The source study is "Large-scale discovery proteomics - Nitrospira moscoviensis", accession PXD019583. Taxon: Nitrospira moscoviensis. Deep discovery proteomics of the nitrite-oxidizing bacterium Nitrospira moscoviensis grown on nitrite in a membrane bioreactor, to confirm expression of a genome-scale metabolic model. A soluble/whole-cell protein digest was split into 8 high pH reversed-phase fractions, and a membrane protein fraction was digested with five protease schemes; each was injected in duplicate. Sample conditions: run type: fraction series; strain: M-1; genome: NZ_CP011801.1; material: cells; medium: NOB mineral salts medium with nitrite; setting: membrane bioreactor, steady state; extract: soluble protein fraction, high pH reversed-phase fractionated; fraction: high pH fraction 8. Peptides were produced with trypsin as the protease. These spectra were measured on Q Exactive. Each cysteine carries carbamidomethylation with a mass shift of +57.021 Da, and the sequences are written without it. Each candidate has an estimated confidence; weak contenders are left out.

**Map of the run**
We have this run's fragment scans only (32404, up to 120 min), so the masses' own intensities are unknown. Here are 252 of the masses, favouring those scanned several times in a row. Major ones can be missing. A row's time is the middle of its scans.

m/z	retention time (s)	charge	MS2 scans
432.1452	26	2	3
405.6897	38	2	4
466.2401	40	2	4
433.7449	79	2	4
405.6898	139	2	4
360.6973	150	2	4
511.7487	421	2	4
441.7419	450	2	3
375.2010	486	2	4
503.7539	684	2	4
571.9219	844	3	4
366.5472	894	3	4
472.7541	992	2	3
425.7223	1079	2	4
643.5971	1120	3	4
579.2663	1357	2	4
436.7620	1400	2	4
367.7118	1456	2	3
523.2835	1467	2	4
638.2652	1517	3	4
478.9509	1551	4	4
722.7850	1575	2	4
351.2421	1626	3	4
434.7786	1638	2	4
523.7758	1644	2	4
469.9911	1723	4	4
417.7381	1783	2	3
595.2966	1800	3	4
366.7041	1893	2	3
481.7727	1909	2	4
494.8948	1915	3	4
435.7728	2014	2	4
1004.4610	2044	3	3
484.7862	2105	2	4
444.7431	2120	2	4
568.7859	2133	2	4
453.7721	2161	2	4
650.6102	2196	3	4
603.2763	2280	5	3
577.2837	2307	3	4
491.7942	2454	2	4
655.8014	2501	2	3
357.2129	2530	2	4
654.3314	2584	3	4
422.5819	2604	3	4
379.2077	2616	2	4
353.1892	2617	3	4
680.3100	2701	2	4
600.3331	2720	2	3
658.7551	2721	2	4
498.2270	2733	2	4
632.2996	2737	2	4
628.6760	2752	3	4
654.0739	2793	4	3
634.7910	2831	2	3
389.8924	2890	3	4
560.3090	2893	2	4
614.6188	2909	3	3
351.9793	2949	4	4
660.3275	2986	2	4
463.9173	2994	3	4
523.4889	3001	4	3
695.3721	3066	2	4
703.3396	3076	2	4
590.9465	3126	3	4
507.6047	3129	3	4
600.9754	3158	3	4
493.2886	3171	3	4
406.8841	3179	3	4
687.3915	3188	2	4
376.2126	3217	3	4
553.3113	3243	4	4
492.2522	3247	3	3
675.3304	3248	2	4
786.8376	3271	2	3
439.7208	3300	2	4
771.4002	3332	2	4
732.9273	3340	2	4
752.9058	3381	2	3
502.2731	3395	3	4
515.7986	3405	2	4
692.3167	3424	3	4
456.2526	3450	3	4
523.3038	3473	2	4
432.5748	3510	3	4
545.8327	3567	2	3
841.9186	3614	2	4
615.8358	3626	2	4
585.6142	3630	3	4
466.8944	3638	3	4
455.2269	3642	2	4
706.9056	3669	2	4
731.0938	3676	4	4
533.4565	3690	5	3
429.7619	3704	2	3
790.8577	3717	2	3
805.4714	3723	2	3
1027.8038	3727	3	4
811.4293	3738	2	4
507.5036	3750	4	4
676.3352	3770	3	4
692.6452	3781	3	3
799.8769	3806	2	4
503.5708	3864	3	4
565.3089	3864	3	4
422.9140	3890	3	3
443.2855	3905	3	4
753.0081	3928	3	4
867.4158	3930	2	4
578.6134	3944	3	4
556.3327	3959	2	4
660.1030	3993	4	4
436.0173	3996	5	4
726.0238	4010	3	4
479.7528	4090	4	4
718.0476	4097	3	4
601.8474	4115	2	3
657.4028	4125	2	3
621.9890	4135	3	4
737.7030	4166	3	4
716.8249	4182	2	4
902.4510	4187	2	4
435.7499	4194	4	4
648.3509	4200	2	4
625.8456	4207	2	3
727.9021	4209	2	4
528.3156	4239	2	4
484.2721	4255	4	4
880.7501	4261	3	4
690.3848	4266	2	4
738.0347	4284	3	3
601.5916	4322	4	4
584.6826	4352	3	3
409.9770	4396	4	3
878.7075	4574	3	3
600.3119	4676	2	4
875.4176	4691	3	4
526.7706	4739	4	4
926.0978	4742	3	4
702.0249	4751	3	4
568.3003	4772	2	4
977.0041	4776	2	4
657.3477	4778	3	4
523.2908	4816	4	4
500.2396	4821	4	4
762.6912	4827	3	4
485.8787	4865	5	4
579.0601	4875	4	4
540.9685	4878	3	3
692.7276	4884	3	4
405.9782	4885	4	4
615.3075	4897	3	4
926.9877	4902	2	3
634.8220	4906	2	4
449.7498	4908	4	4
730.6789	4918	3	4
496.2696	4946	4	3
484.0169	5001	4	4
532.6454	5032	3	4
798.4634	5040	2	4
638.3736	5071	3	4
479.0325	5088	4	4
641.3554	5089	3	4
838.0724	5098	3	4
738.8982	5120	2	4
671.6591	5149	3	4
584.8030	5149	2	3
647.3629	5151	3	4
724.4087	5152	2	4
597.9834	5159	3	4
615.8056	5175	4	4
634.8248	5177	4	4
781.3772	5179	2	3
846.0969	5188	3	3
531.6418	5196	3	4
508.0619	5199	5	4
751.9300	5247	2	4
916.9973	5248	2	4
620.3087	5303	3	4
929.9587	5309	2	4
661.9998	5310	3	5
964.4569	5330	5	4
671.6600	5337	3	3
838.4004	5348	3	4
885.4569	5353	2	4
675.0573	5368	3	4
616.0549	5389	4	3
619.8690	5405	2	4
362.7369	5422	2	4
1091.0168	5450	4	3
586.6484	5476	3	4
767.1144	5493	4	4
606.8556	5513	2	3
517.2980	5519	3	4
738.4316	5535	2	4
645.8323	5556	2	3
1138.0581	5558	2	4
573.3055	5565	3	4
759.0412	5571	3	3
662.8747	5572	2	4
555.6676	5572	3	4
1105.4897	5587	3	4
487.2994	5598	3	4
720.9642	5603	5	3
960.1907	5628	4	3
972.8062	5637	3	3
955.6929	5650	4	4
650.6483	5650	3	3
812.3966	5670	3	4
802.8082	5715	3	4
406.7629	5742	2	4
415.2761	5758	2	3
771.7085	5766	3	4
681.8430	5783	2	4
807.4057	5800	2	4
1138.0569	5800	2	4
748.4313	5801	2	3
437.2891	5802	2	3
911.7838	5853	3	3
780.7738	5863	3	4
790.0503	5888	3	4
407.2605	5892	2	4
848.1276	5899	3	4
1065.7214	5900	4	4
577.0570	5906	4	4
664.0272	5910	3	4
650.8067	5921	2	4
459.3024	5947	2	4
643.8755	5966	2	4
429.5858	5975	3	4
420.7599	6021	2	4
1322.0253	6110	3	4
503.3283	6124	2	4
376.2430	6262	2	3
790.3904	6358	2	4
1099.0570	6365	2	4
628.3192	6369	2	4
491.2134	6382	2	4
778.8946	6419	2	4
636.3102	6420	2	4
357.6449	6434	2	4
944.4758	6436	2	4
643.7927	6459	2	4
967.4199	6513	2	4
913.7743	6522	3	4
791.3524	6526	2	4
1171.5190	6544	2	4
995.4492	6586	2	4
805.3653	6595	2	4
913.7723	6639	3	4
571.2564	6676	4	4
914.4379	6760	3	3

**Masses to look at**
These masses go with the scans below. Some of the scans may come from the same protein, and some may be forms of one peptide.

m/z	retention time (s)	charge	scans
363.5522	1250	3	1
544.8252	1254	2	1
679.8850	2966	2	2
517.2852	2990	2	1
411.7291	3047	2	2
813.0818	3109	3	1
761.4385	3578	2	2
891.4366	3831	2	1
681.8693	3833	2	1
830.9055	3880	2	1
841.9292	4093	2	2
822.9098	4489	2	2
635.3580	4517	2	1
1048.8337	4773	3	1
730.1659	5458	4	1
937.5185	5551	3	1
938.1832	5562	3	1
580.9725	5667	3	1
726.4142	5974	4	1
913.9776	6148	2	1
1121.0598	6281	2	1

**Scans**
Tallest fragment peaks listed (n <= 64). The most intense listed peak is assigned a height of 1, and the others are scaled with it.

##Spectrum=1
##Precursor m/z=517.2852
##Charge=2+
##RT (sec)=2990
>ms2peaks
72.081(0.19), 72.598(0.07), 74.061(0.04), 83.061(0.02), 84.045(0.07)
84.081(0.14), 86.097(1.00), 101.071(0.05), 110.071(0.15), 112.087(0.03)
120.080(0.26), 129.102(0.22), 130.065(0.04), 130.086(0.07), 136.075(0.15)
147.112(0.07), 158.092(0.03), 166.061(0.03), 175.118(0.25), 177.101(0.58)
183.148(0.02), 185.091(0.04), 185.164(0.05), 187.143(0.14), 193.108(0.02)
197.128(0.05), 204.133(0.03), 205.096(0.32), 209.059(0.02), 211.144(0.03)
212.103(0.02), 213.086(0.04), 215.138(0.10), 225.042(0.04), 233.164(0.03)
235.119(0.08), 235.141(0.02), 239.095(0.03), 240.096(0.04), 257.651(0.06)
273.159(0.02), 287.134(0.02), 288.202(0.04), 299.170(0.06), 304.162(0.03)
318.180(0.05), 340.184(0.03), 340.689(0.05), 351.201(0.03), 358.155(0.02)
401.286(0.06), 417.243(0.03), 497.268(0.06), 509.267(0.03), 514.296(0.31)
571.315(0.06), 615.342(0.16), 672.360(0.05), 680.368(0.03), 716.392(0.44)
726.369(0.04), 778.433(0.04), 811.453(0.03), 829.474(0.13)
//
Peptide candidates:
1. GFLTTPIER [0.99]
Protein: Multidrug efflux system protein (NITMOv2_0022, A0A0K2G680)
Marked peaks:
74.061 → imm T
84.045 → imm E-H2O
86.097 → imm L/I
112.087 → imm R-NH3
120.080 → imm F
158.092 → y1-NH3
175.118 → y1
177.101 → a2
183.148 → PI-CO internal
187.143 → LT-CO internal
197.128 → LT-H2O internal
205.096 → b2
211.144 → PI internal
215.138 → LT internal
257.651 → y4²⁺
287.134 → y2-NH3
299.170 → y5-H2O²⁺
304.162 → y2
318.180 → b3
340.184 → PIE internal
417.243 → y3
497.268 → y4-NH3
514.296 → y4
615.342 → y5
716.392 → y6
829.474 → y7

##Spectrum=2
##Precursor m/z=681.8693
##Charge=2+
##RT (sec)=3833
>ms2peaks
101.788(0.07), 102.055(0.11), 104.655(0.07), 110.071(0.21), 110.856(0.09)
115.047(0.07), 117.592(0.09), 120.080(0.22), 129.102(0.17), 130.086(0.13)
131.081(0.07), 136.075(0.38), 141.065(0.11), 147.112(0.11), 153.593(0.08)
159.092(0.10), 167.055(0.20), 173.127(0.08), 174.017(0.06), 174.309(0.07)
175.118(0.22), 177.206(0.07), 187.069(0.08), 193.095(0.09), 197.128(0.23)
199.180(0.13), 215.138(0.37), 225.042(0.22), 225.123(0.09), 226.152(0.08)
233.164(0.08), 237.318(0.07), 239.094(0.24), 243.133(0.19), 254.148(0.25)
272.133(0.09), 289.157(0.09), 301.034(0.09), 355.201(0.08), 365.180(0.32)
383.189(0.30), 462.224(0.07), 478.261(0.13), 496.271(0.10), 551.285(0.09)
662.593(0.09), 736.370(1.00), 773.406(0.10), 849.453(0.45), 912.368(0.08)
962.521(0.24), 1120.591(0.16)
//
Peptide candidates:
1. ELGTLLGGAYVNR [0.99]
Protein: Multidrug efflux system protein (NITMOv2_0022, A0A0K2G680)
Marked peaks:
102.055 → a1
136.075 → imm Y
175.118 → y1
215.138 → a2
225.123 → b2-H2O
243.133 → b2
272.133 → y2-NH3
289.157 → y2
383.189 → b4-H2O
496.271 → b5-H2O
551.285 → y4
736.370 → y7
849.453 → y8
962.521 → y9
1120.591 → y11

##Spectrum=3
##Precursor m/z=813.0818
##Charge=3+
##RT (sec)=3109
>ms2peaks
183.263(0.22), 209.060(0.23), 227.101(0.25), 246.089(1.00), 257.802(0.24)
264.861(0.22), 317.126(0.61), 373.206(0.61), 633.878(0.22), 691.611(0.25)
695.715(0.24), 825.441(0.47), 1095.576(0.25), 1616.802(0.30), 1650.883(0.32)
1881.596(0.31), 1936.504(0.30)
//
Peptide candidates:
1. MNATQIEPTATLAHLQESKPEK [0.60]
Protein: Peroxiredoxin family protein (NITMOv2_4518, A0A0K2GJU5), if the peptide is right
Marked peaks:
227.101 → EP internal
246.089 → b2
317.126 → b3
373.206 → y3
825.441 → y15²⁺
1095.576 → y9

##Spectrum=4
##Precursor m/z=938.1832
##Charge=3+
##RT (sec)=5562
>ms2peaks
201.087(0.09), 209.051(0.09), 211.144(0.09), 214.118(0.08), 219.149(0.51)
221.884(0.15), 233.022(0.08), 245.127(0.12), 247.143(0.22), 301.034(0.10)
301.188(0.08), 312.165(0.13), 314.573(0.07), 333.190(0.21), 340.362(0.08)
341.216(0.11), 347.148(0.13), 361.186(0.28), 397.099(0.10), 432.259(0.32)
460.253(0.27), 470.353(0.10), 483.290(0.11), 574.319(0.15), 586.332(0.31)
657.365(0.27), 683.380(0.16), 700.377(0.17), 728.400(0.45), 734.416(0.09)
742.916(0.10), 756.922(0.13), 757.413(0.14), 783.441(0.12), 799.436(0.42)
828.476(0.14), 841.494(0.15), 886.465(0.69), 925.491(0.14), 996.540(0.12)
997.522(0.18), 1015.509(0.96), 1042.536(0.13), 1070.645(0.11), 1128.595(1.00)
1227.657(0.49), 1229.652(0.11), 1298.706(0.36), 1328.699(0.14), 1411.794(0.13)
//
Peptide candidates:
1. VFGGVKPGVTKEEALAVLESAAASAVGPR via the M+2 peak [0.99]
Protein: Multidrug efflux system protein (NITMOv2_0022, A0A0K2G680)
Marked peaks:
201.087 → EA internal
214.118 → GGV internal
219.149 → a2
247.143 → b2
312.165 → y3-NH3
333.190 → a4
361.186 → b4
432.259 → a5
460.253 → b5
483.290 → PGVTK internal
586.332 → y6
657.365 → y7
700.377 → b14²⁺
728.400 → y8
756.922 → b15²⁺
783.441 → b16-H2O²⁺
799.436 → y9
841.494 → b9
886.465 → y10
997.522 → y11-H2O
1015.509 → y11
1070.645 → b11
1128.595 → y12
1227.657 → y13
1298.706 → y14
1328.699 → b13
1411.794 → y15

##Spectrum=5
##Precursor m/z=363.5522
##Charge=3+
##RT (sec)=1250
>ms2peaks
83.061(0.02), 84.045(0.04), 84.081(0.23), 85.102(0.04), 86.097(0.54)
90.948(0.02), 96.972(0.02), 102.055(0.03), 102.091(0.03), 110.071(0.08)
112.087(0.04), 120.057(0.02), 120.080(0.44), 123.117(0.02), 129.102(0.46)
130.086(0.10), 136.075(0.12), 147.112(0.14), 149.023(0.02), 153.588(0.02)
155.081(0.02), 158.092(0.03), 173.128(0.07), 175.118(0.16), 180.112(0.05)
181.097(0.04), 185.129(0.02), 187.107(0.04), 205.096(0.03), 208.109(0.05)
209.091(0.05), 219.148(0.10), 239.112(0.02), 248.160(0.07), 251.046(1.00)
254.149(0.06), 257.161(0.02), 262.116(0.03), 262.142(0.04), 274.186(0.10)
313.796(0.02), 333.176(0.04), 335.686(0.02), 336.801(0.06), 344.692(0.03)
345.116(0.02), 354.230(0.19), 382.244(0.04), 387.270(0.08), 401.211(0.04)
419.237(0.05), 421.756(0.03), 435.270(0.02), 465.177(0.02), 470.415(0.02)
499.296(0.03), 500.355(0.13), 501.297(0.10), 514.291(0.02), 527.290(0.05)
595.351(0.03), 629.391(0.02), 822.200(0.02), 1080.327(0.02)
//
Peptide candidates:
1. VFGGVKPGVTK [0.99]
Protein: Multidrug efflux system protein (NITMOv2_0022, A0A0K2G680)
Marked peaks:
84.081 → imm K-NH3
120.080 → imm F
129.102 → y1-H2O
130.086 → y1-NH3
147.112 → y1
219.148 → a2
248.160 → y2
421.756 → y9²⁺
501.297 → y5
629.391 → y6

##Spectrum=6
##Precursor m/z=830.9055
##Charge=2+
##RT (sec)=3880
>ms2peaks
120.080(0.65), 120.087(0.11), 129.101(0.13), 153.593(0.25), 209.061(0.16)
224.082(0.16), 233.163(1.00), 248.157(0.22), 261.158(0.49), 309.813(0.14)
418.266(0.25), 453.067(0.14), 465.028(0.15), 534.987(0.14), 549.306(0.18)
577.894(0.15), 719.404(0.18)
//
Peptide candidates:
1. FIACTTTM[+15.9949]GLMGITK [0.90]
Protein: Peroxiredoxin family protein (NITMOv2_4518, A0A0K2GJU5)
Marked peaks:
120.080 → imm F
129.101 → y1-H2O
233.163 → a2
248.157 → y2
261.158 → b2
418.266 → y4
549.306 → y5
719.404 → y7

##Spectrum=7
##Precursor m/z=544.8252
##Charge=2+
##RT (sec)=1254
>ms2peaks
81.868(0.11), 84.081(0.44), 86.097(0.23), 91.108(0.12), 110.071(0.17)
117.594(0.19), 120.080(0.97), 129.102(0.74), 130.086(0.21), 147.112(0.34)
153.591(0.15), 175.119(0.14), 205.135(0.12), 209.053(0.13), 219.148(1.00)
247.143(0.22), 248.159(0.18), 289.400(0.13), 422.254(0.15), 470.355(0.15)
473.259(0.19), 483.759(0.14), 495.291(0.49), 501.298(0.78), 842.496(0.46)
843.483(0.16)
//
The same neutral mass as scan 5, in a different charge state and at about the same time. The peaks in common include that scan's y1, y2 and y5.
Peptide candidates:
1. VFGGVKPGVTK [0.99]
Protein: Multidrug efflux system protein (NITMOv2_0022, A0A0K2G680)
Marked peaks:
84.081 → imm K-NH3
120.080 → imm F
129.102 → y1-H2O
130.086 → y1-NH3
147.112 → y1
219.148 → a2
247.143 → b2
248.159 → y2
495.291 → y10²⁺
501.298 → y5
842.496 → y9

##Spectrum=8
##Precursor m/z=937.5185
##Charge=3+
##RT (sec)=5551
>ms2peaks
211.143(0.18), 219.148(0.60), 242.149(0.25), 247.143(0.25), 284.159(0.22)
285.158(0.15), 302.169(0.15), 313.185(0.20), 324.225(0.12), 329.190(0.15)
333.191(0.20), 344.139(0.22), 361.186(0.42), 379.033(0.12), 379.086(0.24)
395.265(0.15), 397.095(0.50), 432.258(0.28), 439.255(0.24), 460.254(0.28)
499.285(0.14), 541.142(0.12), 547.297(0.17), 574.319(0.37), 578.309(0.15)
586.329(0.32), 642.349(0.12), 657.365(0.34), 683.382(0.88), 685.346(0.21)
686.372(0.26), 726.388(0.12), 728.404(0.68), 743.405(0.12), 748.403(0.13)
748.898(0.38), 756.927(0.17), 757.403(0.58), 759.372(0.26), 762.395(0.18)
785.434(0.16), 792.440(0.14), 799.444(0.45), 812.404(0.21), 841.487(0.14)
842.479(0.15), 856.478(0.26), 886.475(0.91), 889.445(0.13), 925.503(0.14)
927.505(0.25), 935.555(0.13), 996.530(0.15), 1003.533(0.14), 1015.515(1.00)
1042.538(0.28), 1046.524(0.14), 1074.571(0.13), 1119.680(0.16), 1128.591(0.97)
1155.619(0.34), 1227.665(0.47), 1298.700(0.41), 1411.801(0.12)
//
Peptide candidates:
1. VFGGVKPGVTKEEALAVLESAAASAVGPR [0.99]
Protein: Multidrug efflux system protein (NITMOv2_0022, A0A0K2G680)
Marked peaks:
219.148 → a2
247.143 → b2
285.158 → y6-NH3²⁺
329.190 → y3
333.191 → a4
361.186 → b4
432.258 → a5
460.254 → b5
586.329 → y6
657.365 → y7
728.404 → y8
748.403 → b15-NH3²⁺
756.927 → b15²⁺
792.440 → b16²⁺
799.444 → y9
841.487 → b9
886.475 → y10
925.503 → b10-NH3
1015.515 → y11
1128.591 → y12
1227.665 → y13
1298.700 → y14

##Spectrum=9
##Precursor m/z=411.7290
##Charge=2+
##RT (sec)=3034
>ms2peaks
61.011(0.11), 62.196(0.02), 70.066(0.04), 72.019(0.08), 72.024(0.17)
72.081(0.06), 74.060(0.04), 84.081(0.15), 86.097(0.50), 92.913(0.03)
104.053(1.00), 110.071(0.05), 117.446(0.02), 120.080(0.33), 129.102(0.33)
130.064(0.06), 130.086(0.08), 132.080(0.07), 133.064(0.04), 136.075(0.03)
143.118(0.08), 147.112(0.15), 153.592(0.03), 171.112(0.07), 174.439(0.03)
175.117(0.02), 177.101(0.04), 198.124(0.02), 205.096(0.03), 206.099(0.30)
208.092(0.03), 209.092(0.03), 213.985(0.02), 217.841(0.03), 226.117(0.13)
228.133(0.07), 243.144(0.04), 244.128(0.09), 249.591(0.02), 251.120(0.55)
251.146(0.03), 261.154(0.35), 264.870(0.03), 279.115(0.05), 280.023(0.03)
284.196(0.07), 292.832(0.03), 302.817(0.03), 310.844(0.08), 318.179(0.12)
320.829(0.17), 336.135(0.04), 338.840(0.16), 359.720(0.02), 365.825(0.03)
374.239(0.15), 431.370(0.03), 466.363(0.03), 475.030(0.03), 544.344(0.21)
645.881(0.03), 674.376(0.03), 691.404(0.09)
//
Peptide candidates:
1. MFGLLNK [0.99]
Protein: Peroxiredoxin family protein (NITMOv2_4518, A0A0K2GJU5)
Marked peaks:
84.081 → imm K-NH3
86.097 → imm L/I
104.053 → imm M
120.080 → imm F
129.102 → y1-H2O
130.086 → y1-NH3
143.118 → GL-CO internal
147.112 → y1
171.112 → GL internal
177.101 → FG-CO internal
205.096 → FG internal
228.133 → LN internal
243.144 → y2-H2O
244.128 → y2-NH3
251.120 → a2
261.154 → y2
279.115 → b2
284.196 → GLL internal
318.179 → FGL internal
336.135 → b3
374.239 → y3
544.344 → y5
674.376 → y6-NH3
691.404 → y6

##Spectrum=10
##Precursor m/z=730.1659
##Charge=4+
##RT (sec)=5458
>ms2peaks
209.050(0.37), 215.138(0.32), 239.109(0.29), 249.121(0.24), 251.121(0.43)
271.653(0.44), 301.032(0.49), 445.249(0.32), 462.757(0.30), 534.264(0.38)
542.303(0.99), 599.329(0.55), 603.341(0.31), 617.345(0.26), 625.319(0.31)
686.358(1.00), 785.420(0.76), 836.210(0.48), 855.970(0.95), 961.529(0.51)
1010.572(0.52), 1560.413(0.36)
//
Peptide candidates:
1. LRPVLM[+15.9949]TSAATVFGHLPLVLVSGPGAAAR [0.90]
Protein: Multidrug efflux system protein (NITMOv2_0022, A0A0K2G680)
Marked peaks:
271.653 → y6²⁺
445.249 → y5
542.303 → y6
599.329 → y7
603.341 → b17³⁺
686.358 → y8
785.420 → y9
855.970 → b16²⁺
1010.572 → b19²⁺

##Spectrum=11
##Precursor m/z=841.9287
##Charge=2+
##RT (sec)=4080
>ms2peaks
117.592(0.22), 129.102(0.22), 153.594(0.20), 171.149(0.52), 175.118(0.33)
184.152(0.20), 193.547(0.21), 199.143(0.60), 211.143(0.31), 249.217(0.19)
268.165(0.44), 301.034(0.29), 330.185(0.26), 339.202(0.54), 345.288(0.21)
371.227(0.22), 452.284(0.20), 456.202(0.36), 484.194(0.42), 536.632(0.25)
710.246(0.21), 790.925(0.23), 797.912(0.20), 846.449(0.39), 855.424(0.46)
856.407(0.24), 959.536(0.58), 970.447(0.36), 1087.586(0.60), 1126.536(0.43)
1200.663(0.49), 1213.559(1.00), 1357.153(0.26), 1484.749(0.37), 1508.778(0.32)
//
Peptide candidates:
1. VVSAISGVDYLESTSR [0.90]
Protein: Multidrug efflux system protein (NITMOv2_0022, A0A0K2G680)
Marked peaks:
171.149 → a2
175.118 → y1
199.143 → b2
268.165 → b3-H2O
339.202 → b4-H2O
371.227 → VSAI internal
452.284 → b5-H2O
855.424 → y7
970.447 → y8
1126.536 → y10
1213.559 → y11
1484.749 → y14
1508.778 → b15

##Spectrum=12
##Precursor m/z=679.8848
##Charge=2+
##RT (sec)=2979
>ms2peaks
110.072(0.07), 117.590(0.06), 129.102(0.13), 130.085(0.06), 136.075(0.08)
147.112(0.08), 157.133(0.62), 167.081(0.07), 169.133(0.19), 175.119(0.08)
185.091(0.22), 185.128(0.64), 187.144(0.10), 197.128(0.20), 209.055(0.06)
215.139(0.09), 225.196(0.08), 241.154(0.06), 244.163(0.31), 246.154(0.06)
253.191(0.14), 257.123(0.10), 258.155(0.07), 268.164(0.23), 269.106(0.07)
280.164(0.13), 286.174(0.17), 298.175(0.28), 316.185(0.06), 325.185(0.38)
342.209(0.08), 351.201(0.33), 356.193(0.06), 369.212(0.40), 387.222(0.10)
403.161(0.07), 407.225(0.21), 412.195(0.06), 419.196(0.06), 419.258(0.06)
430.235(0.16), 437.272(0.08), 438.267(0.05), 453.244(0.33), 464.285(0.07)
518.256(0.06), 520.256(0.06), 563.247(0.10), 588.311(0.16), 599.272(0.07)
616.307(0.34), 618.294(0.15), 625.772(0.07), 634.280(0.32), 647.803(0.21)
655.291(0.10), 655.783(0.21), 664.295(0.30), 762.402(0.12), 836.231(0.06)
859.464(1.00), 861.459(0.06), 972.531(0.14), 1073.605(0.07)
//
Peptide candidates:
1. ALTTLPVQQYPK [0.99]
Protein: Multidrug efflux system protein (NITMOv2_0022, A0A0K2G680)
Marked peaks:
129.102 → y1-H2O
130.085 → y1-NH3
136.075 → imm Y
147.112 → y1
157.133 → a2
169.133 → PV-CO internal
185.128 → b2
187.144 → LT-CO internal
197.128 → PV internal
215.139 → LT internal
244.163 → y2
257.123 → QQ internal
268.164 → b3-H2O
286.174 → b3
298.175 → LTT-H2O internal
316.185 → LTT internal
325.185 → PVQ internal
356.193 → VQQ internal
369.212 → b4-H2O
387.222 → b4
407.225 → y3
430.235 → y7²⁺
438.267 → LPVQ internal
453.244 → PVQQ internal
518.256 → y4-NH3
616.307 → PVQQY internal
762.402 → y6
859.464 → y7
1073.605 → y9

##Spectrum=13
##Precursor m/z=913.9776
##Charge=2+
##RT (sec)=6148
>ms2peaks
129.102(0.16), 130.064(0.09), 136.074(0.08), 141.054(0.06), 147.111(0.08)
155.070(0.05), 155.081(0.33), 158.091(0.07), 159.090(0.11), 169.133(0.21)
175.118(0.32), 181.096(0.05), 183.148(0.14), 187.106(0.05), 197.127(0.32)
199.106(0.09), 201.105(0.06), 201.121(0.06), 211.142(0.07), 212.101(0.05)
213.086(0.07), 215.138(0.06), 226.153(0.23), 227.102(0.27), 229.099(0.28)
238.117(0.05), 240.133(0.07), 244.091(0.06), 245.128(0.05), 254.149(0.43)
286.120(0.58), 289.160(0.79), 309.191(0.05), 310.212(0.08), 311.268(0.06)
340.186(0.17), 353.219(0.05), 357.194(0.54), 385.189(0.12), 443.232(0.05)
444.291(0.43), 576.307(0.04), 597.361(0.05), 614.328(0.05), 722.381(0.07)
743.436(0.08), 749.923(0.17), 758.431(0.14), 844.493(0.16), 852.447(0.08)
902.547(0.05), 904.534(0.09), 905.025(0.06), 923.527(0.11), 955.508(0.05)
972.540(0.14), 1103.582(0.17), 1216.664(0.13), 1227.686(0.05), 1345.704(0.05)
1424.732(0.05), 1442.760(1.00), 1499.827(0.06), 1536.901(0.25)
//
Peptide candidates:
1. MPGVPELMQTALDLGVR [0.99]
Protein: Peroxiredoxin family protein (NITMOv2_4518, A0A0K2GJU5)
Marked peaks:
158.091 → y1-NH3
175.118 → y1
201.105 → a2
229.099 → b2
254.149 → PGV internal
286.120 → b3
340.186 → PEL internal
357.194 → a4
385.189 → b4
444.291 → y4
743.436 → y7
955.508 → y9-NH3
972.540 → y9
1103.582 → y10
1216.664 → y11
1345.704 → y12
1442.760 → y13

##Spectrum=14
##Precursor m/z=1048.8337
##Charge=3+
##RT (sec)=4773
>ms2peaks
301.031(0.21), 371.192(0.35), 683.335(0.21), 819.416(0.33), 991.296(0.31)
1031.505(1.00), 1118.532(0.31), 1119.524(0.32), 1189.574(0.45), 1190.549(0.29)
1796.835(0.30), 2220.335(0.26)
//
Peptide candidates:
1. QELAPVEDQSHISLFMEASPDSTVAATNR via the M+1 peak [0.60]
Protein: Multidrug efflux system protein (NITMOv2_0022, A0A0K2G680), if the peptide is right
Marked peaks:
371.192 → b3
819.416 → y8
1031.505 → y10
1118.532 → y11
1189.574 → y12
1796.835 → y17

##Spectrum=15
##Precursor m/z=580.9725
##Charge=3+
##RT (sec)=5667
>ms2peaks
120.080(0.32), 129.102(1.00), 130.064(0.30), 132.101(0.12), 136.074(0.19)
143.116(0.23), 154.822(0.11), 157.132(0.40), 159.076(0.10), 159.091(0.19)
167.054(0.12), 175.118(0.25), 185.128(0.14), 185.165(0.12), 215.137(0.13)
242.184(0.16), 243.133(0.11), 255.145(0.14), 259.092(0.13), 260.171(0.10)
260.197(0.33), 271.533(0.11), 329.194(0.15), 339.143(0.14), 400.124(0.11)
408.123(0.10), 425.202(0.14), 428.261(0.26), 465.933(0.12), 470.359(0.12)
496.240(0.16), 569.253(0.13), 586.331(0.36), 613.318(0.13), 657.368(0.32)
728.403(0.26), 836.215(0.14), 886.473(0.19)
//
Relative to scan 8, this peptide measures about 1069.64 Da lighter. Shared peaks include scan 8's y3, y6, y7, y8 and y10.
Peptide candidates:
1. EEALAVLESAAASAVGPR [0.99]
Protein: Multidrug efflux system protein (NITMOv2_0022, A0A0K2G680)
Marked peaks:
175.118 → y1
255.145 → y2-NH3
259.092 → b2
329.194 → y3
425.202 → b4-H2O
428.261 → y4
496.240 → b5-H2O
586.331 → y6
613.318 → b6
657.368 → y7
728.403 → y8
886.473 → y10

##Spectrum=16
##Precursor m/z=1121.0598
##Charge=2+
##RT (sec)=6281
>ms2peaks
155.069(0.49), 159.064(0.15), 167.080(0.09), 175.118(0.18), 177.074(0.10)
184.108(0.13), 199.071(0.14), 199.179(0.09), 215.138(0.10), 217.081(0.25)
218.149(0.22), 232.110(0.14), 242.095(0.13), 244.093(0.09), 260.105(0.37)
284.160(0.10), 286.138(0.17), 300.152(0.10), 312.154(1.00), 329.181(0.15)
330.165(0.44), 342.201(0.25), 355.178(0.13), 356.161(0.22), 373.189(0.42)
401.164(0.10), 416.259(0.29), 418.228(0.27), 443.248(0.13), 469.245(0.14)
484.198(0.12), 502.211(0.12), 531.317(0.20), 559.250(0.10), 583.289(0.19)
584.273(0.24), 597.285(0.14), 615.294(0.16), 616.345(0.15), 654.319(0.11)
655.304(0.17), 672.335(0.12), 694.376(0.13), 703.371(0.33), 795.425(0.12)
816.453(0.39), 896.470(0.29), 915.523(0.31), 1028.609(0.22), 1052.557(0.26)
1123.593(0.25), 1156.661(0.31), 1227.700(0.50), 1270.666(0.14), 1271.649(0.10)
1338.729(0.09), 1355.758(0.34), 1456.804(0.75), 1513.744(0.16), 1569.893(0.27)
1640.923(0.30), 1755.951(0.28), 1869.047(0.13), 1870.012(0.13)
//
Peptide candidates:
1. DTLIDGIDQFAGVTTYLAEAK [0.99]
Protein: Peroxiredoxin family protein (NITMOv2_4518, A0A0K2GJU5)
Marked peaks:
199.071 → b2-H2O
217.081 → b2
218.149 → y2
286.138 → IDG internal
312.154 → b3-H2O
329.181 → y3-H2O
330.165 → b3
342.201 → LID internal
401.164 → DGID internal
418.228 → y4
443.248 → b4
531.317 → y5
597.285 → b6-H2O
615.294 → b6
694.376 → y6
795.425 → y7
896.470 → y8
1052.557 → y10
1123.593 → y11
1270.666 → y12
1513.744 → y14

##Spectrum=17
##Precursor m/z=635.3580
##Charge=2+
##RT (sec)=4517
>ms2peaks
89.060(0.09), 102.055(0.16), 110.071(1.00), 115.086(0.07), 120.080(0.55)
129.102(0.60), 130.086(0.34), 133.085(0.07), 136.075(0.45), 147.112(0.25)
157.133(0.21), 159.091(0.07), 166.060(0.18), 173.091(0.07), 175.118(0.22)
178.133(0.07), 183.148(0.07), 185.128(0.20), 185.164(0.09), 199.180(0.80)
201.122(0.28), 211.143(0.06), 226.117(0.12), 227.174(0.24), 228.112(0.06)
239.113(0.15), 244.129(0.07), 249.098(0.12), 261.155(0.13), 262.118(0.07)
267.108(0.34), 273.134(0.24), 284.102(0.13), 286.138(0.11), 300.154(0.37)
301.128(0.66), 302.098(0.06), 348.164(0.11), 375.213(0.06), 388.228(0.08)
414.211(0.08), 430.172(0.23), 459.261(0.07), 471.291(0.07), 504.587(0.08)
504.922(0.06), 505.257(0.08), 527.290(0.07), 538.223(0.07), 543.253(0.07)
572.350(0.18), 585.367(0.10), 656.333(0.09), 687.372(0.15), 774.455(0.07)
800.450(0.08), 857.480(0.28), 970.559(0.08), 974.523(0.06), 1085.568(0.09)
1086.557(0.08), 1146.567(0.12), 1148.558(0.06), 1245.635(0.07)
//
Peptide candidates:
1. LADLGLDLAGVGR [0.99]
Protein: Multidrug efflux system protein (NITMOv2_0022, A0A0K2G680)
Marked peaks:
157.133 → a2
175.118 → y1
185.128 → b2
300.154 → b3
388.228 → y4
459.261 → y5
572.350 → y6
687.372 → y7
800.450 → y8
857.480 → y9
970.559 → y10
1085.568 → y11

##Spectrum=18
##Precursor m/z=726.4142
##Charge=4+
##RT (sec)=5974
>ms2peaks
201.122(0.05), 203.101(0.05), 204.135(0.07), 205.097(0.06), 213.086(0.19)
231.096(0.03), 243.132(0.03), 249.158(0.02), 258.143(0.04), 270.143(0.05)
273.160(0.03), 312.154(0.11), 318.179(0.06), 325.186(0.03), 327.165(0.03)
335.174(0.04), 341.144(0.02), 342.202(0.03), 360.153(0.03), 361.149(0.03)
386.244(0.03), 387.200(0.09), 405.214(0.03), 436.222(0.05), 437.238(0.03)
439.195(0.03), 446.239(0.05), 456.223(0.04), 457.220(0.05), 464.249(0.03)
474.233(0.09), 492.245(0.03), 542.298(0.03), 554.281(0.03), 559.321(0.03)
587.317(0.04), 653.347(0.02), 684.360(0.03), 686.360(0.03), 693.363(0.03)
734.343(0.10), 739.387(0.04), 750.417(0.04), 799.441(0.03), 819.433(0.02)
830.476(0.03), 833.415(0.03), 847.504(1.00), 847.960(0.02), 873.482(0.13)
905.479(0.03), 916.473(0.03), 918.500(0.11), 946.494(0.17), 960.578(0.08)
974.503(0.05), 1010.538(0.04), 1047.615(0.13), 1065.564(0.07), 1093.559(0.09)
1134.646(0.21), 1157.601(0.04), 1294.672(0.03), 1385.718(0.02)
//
Peptide candidates: not identified

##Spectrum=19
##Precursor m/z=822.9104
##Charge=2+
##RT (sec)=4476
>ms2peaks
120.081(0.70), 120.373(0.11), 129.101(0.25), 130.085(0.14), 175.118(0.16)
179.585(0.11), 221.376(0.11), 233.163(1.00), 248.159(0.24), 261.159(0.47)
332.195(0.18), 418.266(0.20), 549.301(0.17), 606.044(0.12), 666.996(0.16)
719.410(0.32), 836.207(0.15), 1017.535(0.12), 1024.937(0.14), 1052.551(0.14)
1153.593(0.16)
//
Against scan 6, this peptide measures about 15.99 Da lighter. Recurring here: scan 6's b2, y2, y4, y5 and y7.
Peptide candidates:
1. FIACTTTMGLMGITK [0.99]
Protein: Peroxiredoxin family protein (NITMOv2_4518, A0A0K2GJU5)
Marked peaks:
120.081 → imm F
129.101 → y1-H2O
130.085 → y1-NH3
233.163 → a2
248.159 → y2
261.159 → b2
332.195 → b3
418.266 → y4
549.301 → y5
719.410 → y7
1052.551 → y10
1153.593 → y11

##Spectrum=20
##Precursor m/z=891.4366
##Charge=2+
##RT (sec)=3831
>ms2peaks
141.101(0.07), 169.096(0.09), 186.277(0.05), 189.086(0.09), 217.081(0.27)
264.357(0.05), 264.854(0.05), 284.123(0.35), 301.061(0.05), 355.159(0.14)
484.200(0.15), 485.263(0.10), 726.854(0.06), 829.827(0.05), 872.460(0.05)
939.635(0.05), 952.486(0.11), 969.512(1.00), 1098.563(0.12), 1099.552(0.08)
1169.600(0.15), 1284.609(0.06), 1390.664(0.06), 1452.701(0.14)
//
Peptide candidates:
1. SELPADAEPPMIEVQR [0.90]
Protein: Multidrug efflux system protein (NITMOv2_0022, A0A0K2G680)
Marked peaks:
141.101 → PA-CO internal
169.096 → PA internal
189.086 → a2
217.081 → b2
284.123 → PAD internal
355.159 → PADA internal
484.200 → PADAE internal
485.263 → y8²⁺
726.854 → y13²⁺
872.460 → y7
952.486 → y8-NH3
969.512 → y8
1098.563 → y9
1169.600 → y10
1284.609 → y11
1452.701 → y13

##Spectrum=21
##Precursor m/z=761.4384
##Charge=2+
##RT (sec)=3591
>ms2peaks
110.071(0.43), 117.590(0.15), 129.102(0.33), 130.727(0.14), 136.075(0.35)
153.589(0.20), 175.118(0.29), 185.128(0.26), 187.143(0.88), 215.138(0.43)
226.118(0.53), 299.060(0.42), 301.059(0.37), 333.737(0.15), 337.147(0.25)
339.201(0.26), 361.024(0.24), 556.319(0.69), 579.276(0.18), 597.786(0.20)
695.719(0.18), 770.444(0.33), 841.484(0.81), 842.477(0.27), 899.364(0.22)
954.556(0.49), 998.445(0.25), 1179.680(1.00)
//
Peptide candidates:
1. TLQPQLATLPGVQR [0.99]
Protein: Multidrug efflux system protein (NITMOv2_0022, A0A0K2G680)
Marked peaks:
175.118 → y1
185.128 → LA internal
187.143 → a2
215.138 → b2
226.118 → QP internal
339.201 → LQP internal
556.319 → y5
770.444 → y7
841.484 → y8
1179.680 → y11

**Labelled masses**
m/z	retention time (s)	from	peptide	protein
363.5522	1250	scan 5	VFGGVKPGVTK	Multidrug efflux system protein (A0A0K2G680)
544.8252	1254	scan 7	VFGGVKPGVTK	Multidrug efflux system protein (A0A0K2G680)
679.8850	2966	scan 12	ALTTLPVQQYPK	Multidrug efflux system protein (A0A0K2G680)
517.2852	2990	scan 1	GFLTTPIER	Multidrug efflux system protein (A0A0K2G680)
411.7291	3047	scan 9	MFGLLNK	Peroxiredoxin family protein (A0A0K2GJU5)
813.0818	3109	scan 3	MNATQIEPTATLAHLQESKPEK (uncertain)	Peroxiredoxin family protein (A0A0K2GJU5), if the peptide is right
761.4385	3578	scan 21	TLQPQLATLPGVQR	Multidrug efflux system protein (A0A0K2G680)
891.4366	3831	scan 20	SELPADAEPPMIEVQR	Multidrug efflux system protein (A0A0K2G680)
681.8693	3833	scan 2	ELGTLLGGAYVNR	Multidrug efflux system protein (A0A0K2G680)
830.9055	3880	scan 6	FIACTTTM[+15.9949]GLMGITK	Peroxiredoxin family protein (A0A0K2GJU5)
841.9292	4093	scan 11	VVSAISGVDYLESTSR	Multidrug efflux system protein (A0A0K2G680)
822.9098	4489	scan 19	FIACTTTMGLMGITK	Peroxiredoxin family protein (A0A0K2GJU5)
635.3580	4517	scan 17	LADLGLDLAGVGR	Multidrug efflux system protein (A0A0K2G680)
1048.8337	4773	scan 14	QELAPVEDQSHISLFMEASPDSTVAATNR via the M+1 peak (uncertain)	Multidrug efflux system protein (A0A0K2G680), if the peptide is right
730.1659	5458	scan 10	LRPVLM[+15.9949]TSAATVFGHLPLVLVSGPGAAAR	Multidrug efflux system protein (A0A0K2G680)
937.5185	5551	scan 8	VFGGVKPGVTKEEALAVLESAAASAVGPR	Multidrug efflux system protein (A0A0K2G680)
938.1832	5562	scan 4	VFGGVKPGVTKEEALAVLESAAASAVGPR via the M+2 peak	Multidrug efflux system protein (A0A0K2G680)
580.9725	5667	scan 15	EEALAVLESAAASAVGPR	Multidrug efflux system protein (A0A0K2G680)
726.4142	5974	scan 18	no label	-
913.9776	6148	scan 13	MPGVPELMQTALDLGVR	Peroxiredoxin family protein (A0A0K2GJU5)
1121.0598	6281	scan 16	DTLIDGIDQFAGVTTYLAEAK	Peroxiredoxin family protein (A0A0K2GJU5)

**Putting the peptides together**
- Scans 1, 2, 4, 5, 7, 8, 10, 11, 12, 15, 17, 20 and 21: 11 peptides of Multidrug efflux system protein (NITMOv2_0022, A0A0K2G680). These scans cover residues 29-40, 62-86, 118-133, 162-175, 708-733, 799-827 and 945-973 of its 1031 residues. Scan 14 may belong here too.
- Scans 6, 9, 13, 16 and 19: 4 peptides of Peroxiredoxin family protein (NITMOv2_4518, A0A0K2GJU5). These scans cover residues 80-86 and 116-168 of its 176 residues. Scan 3 may belong here too.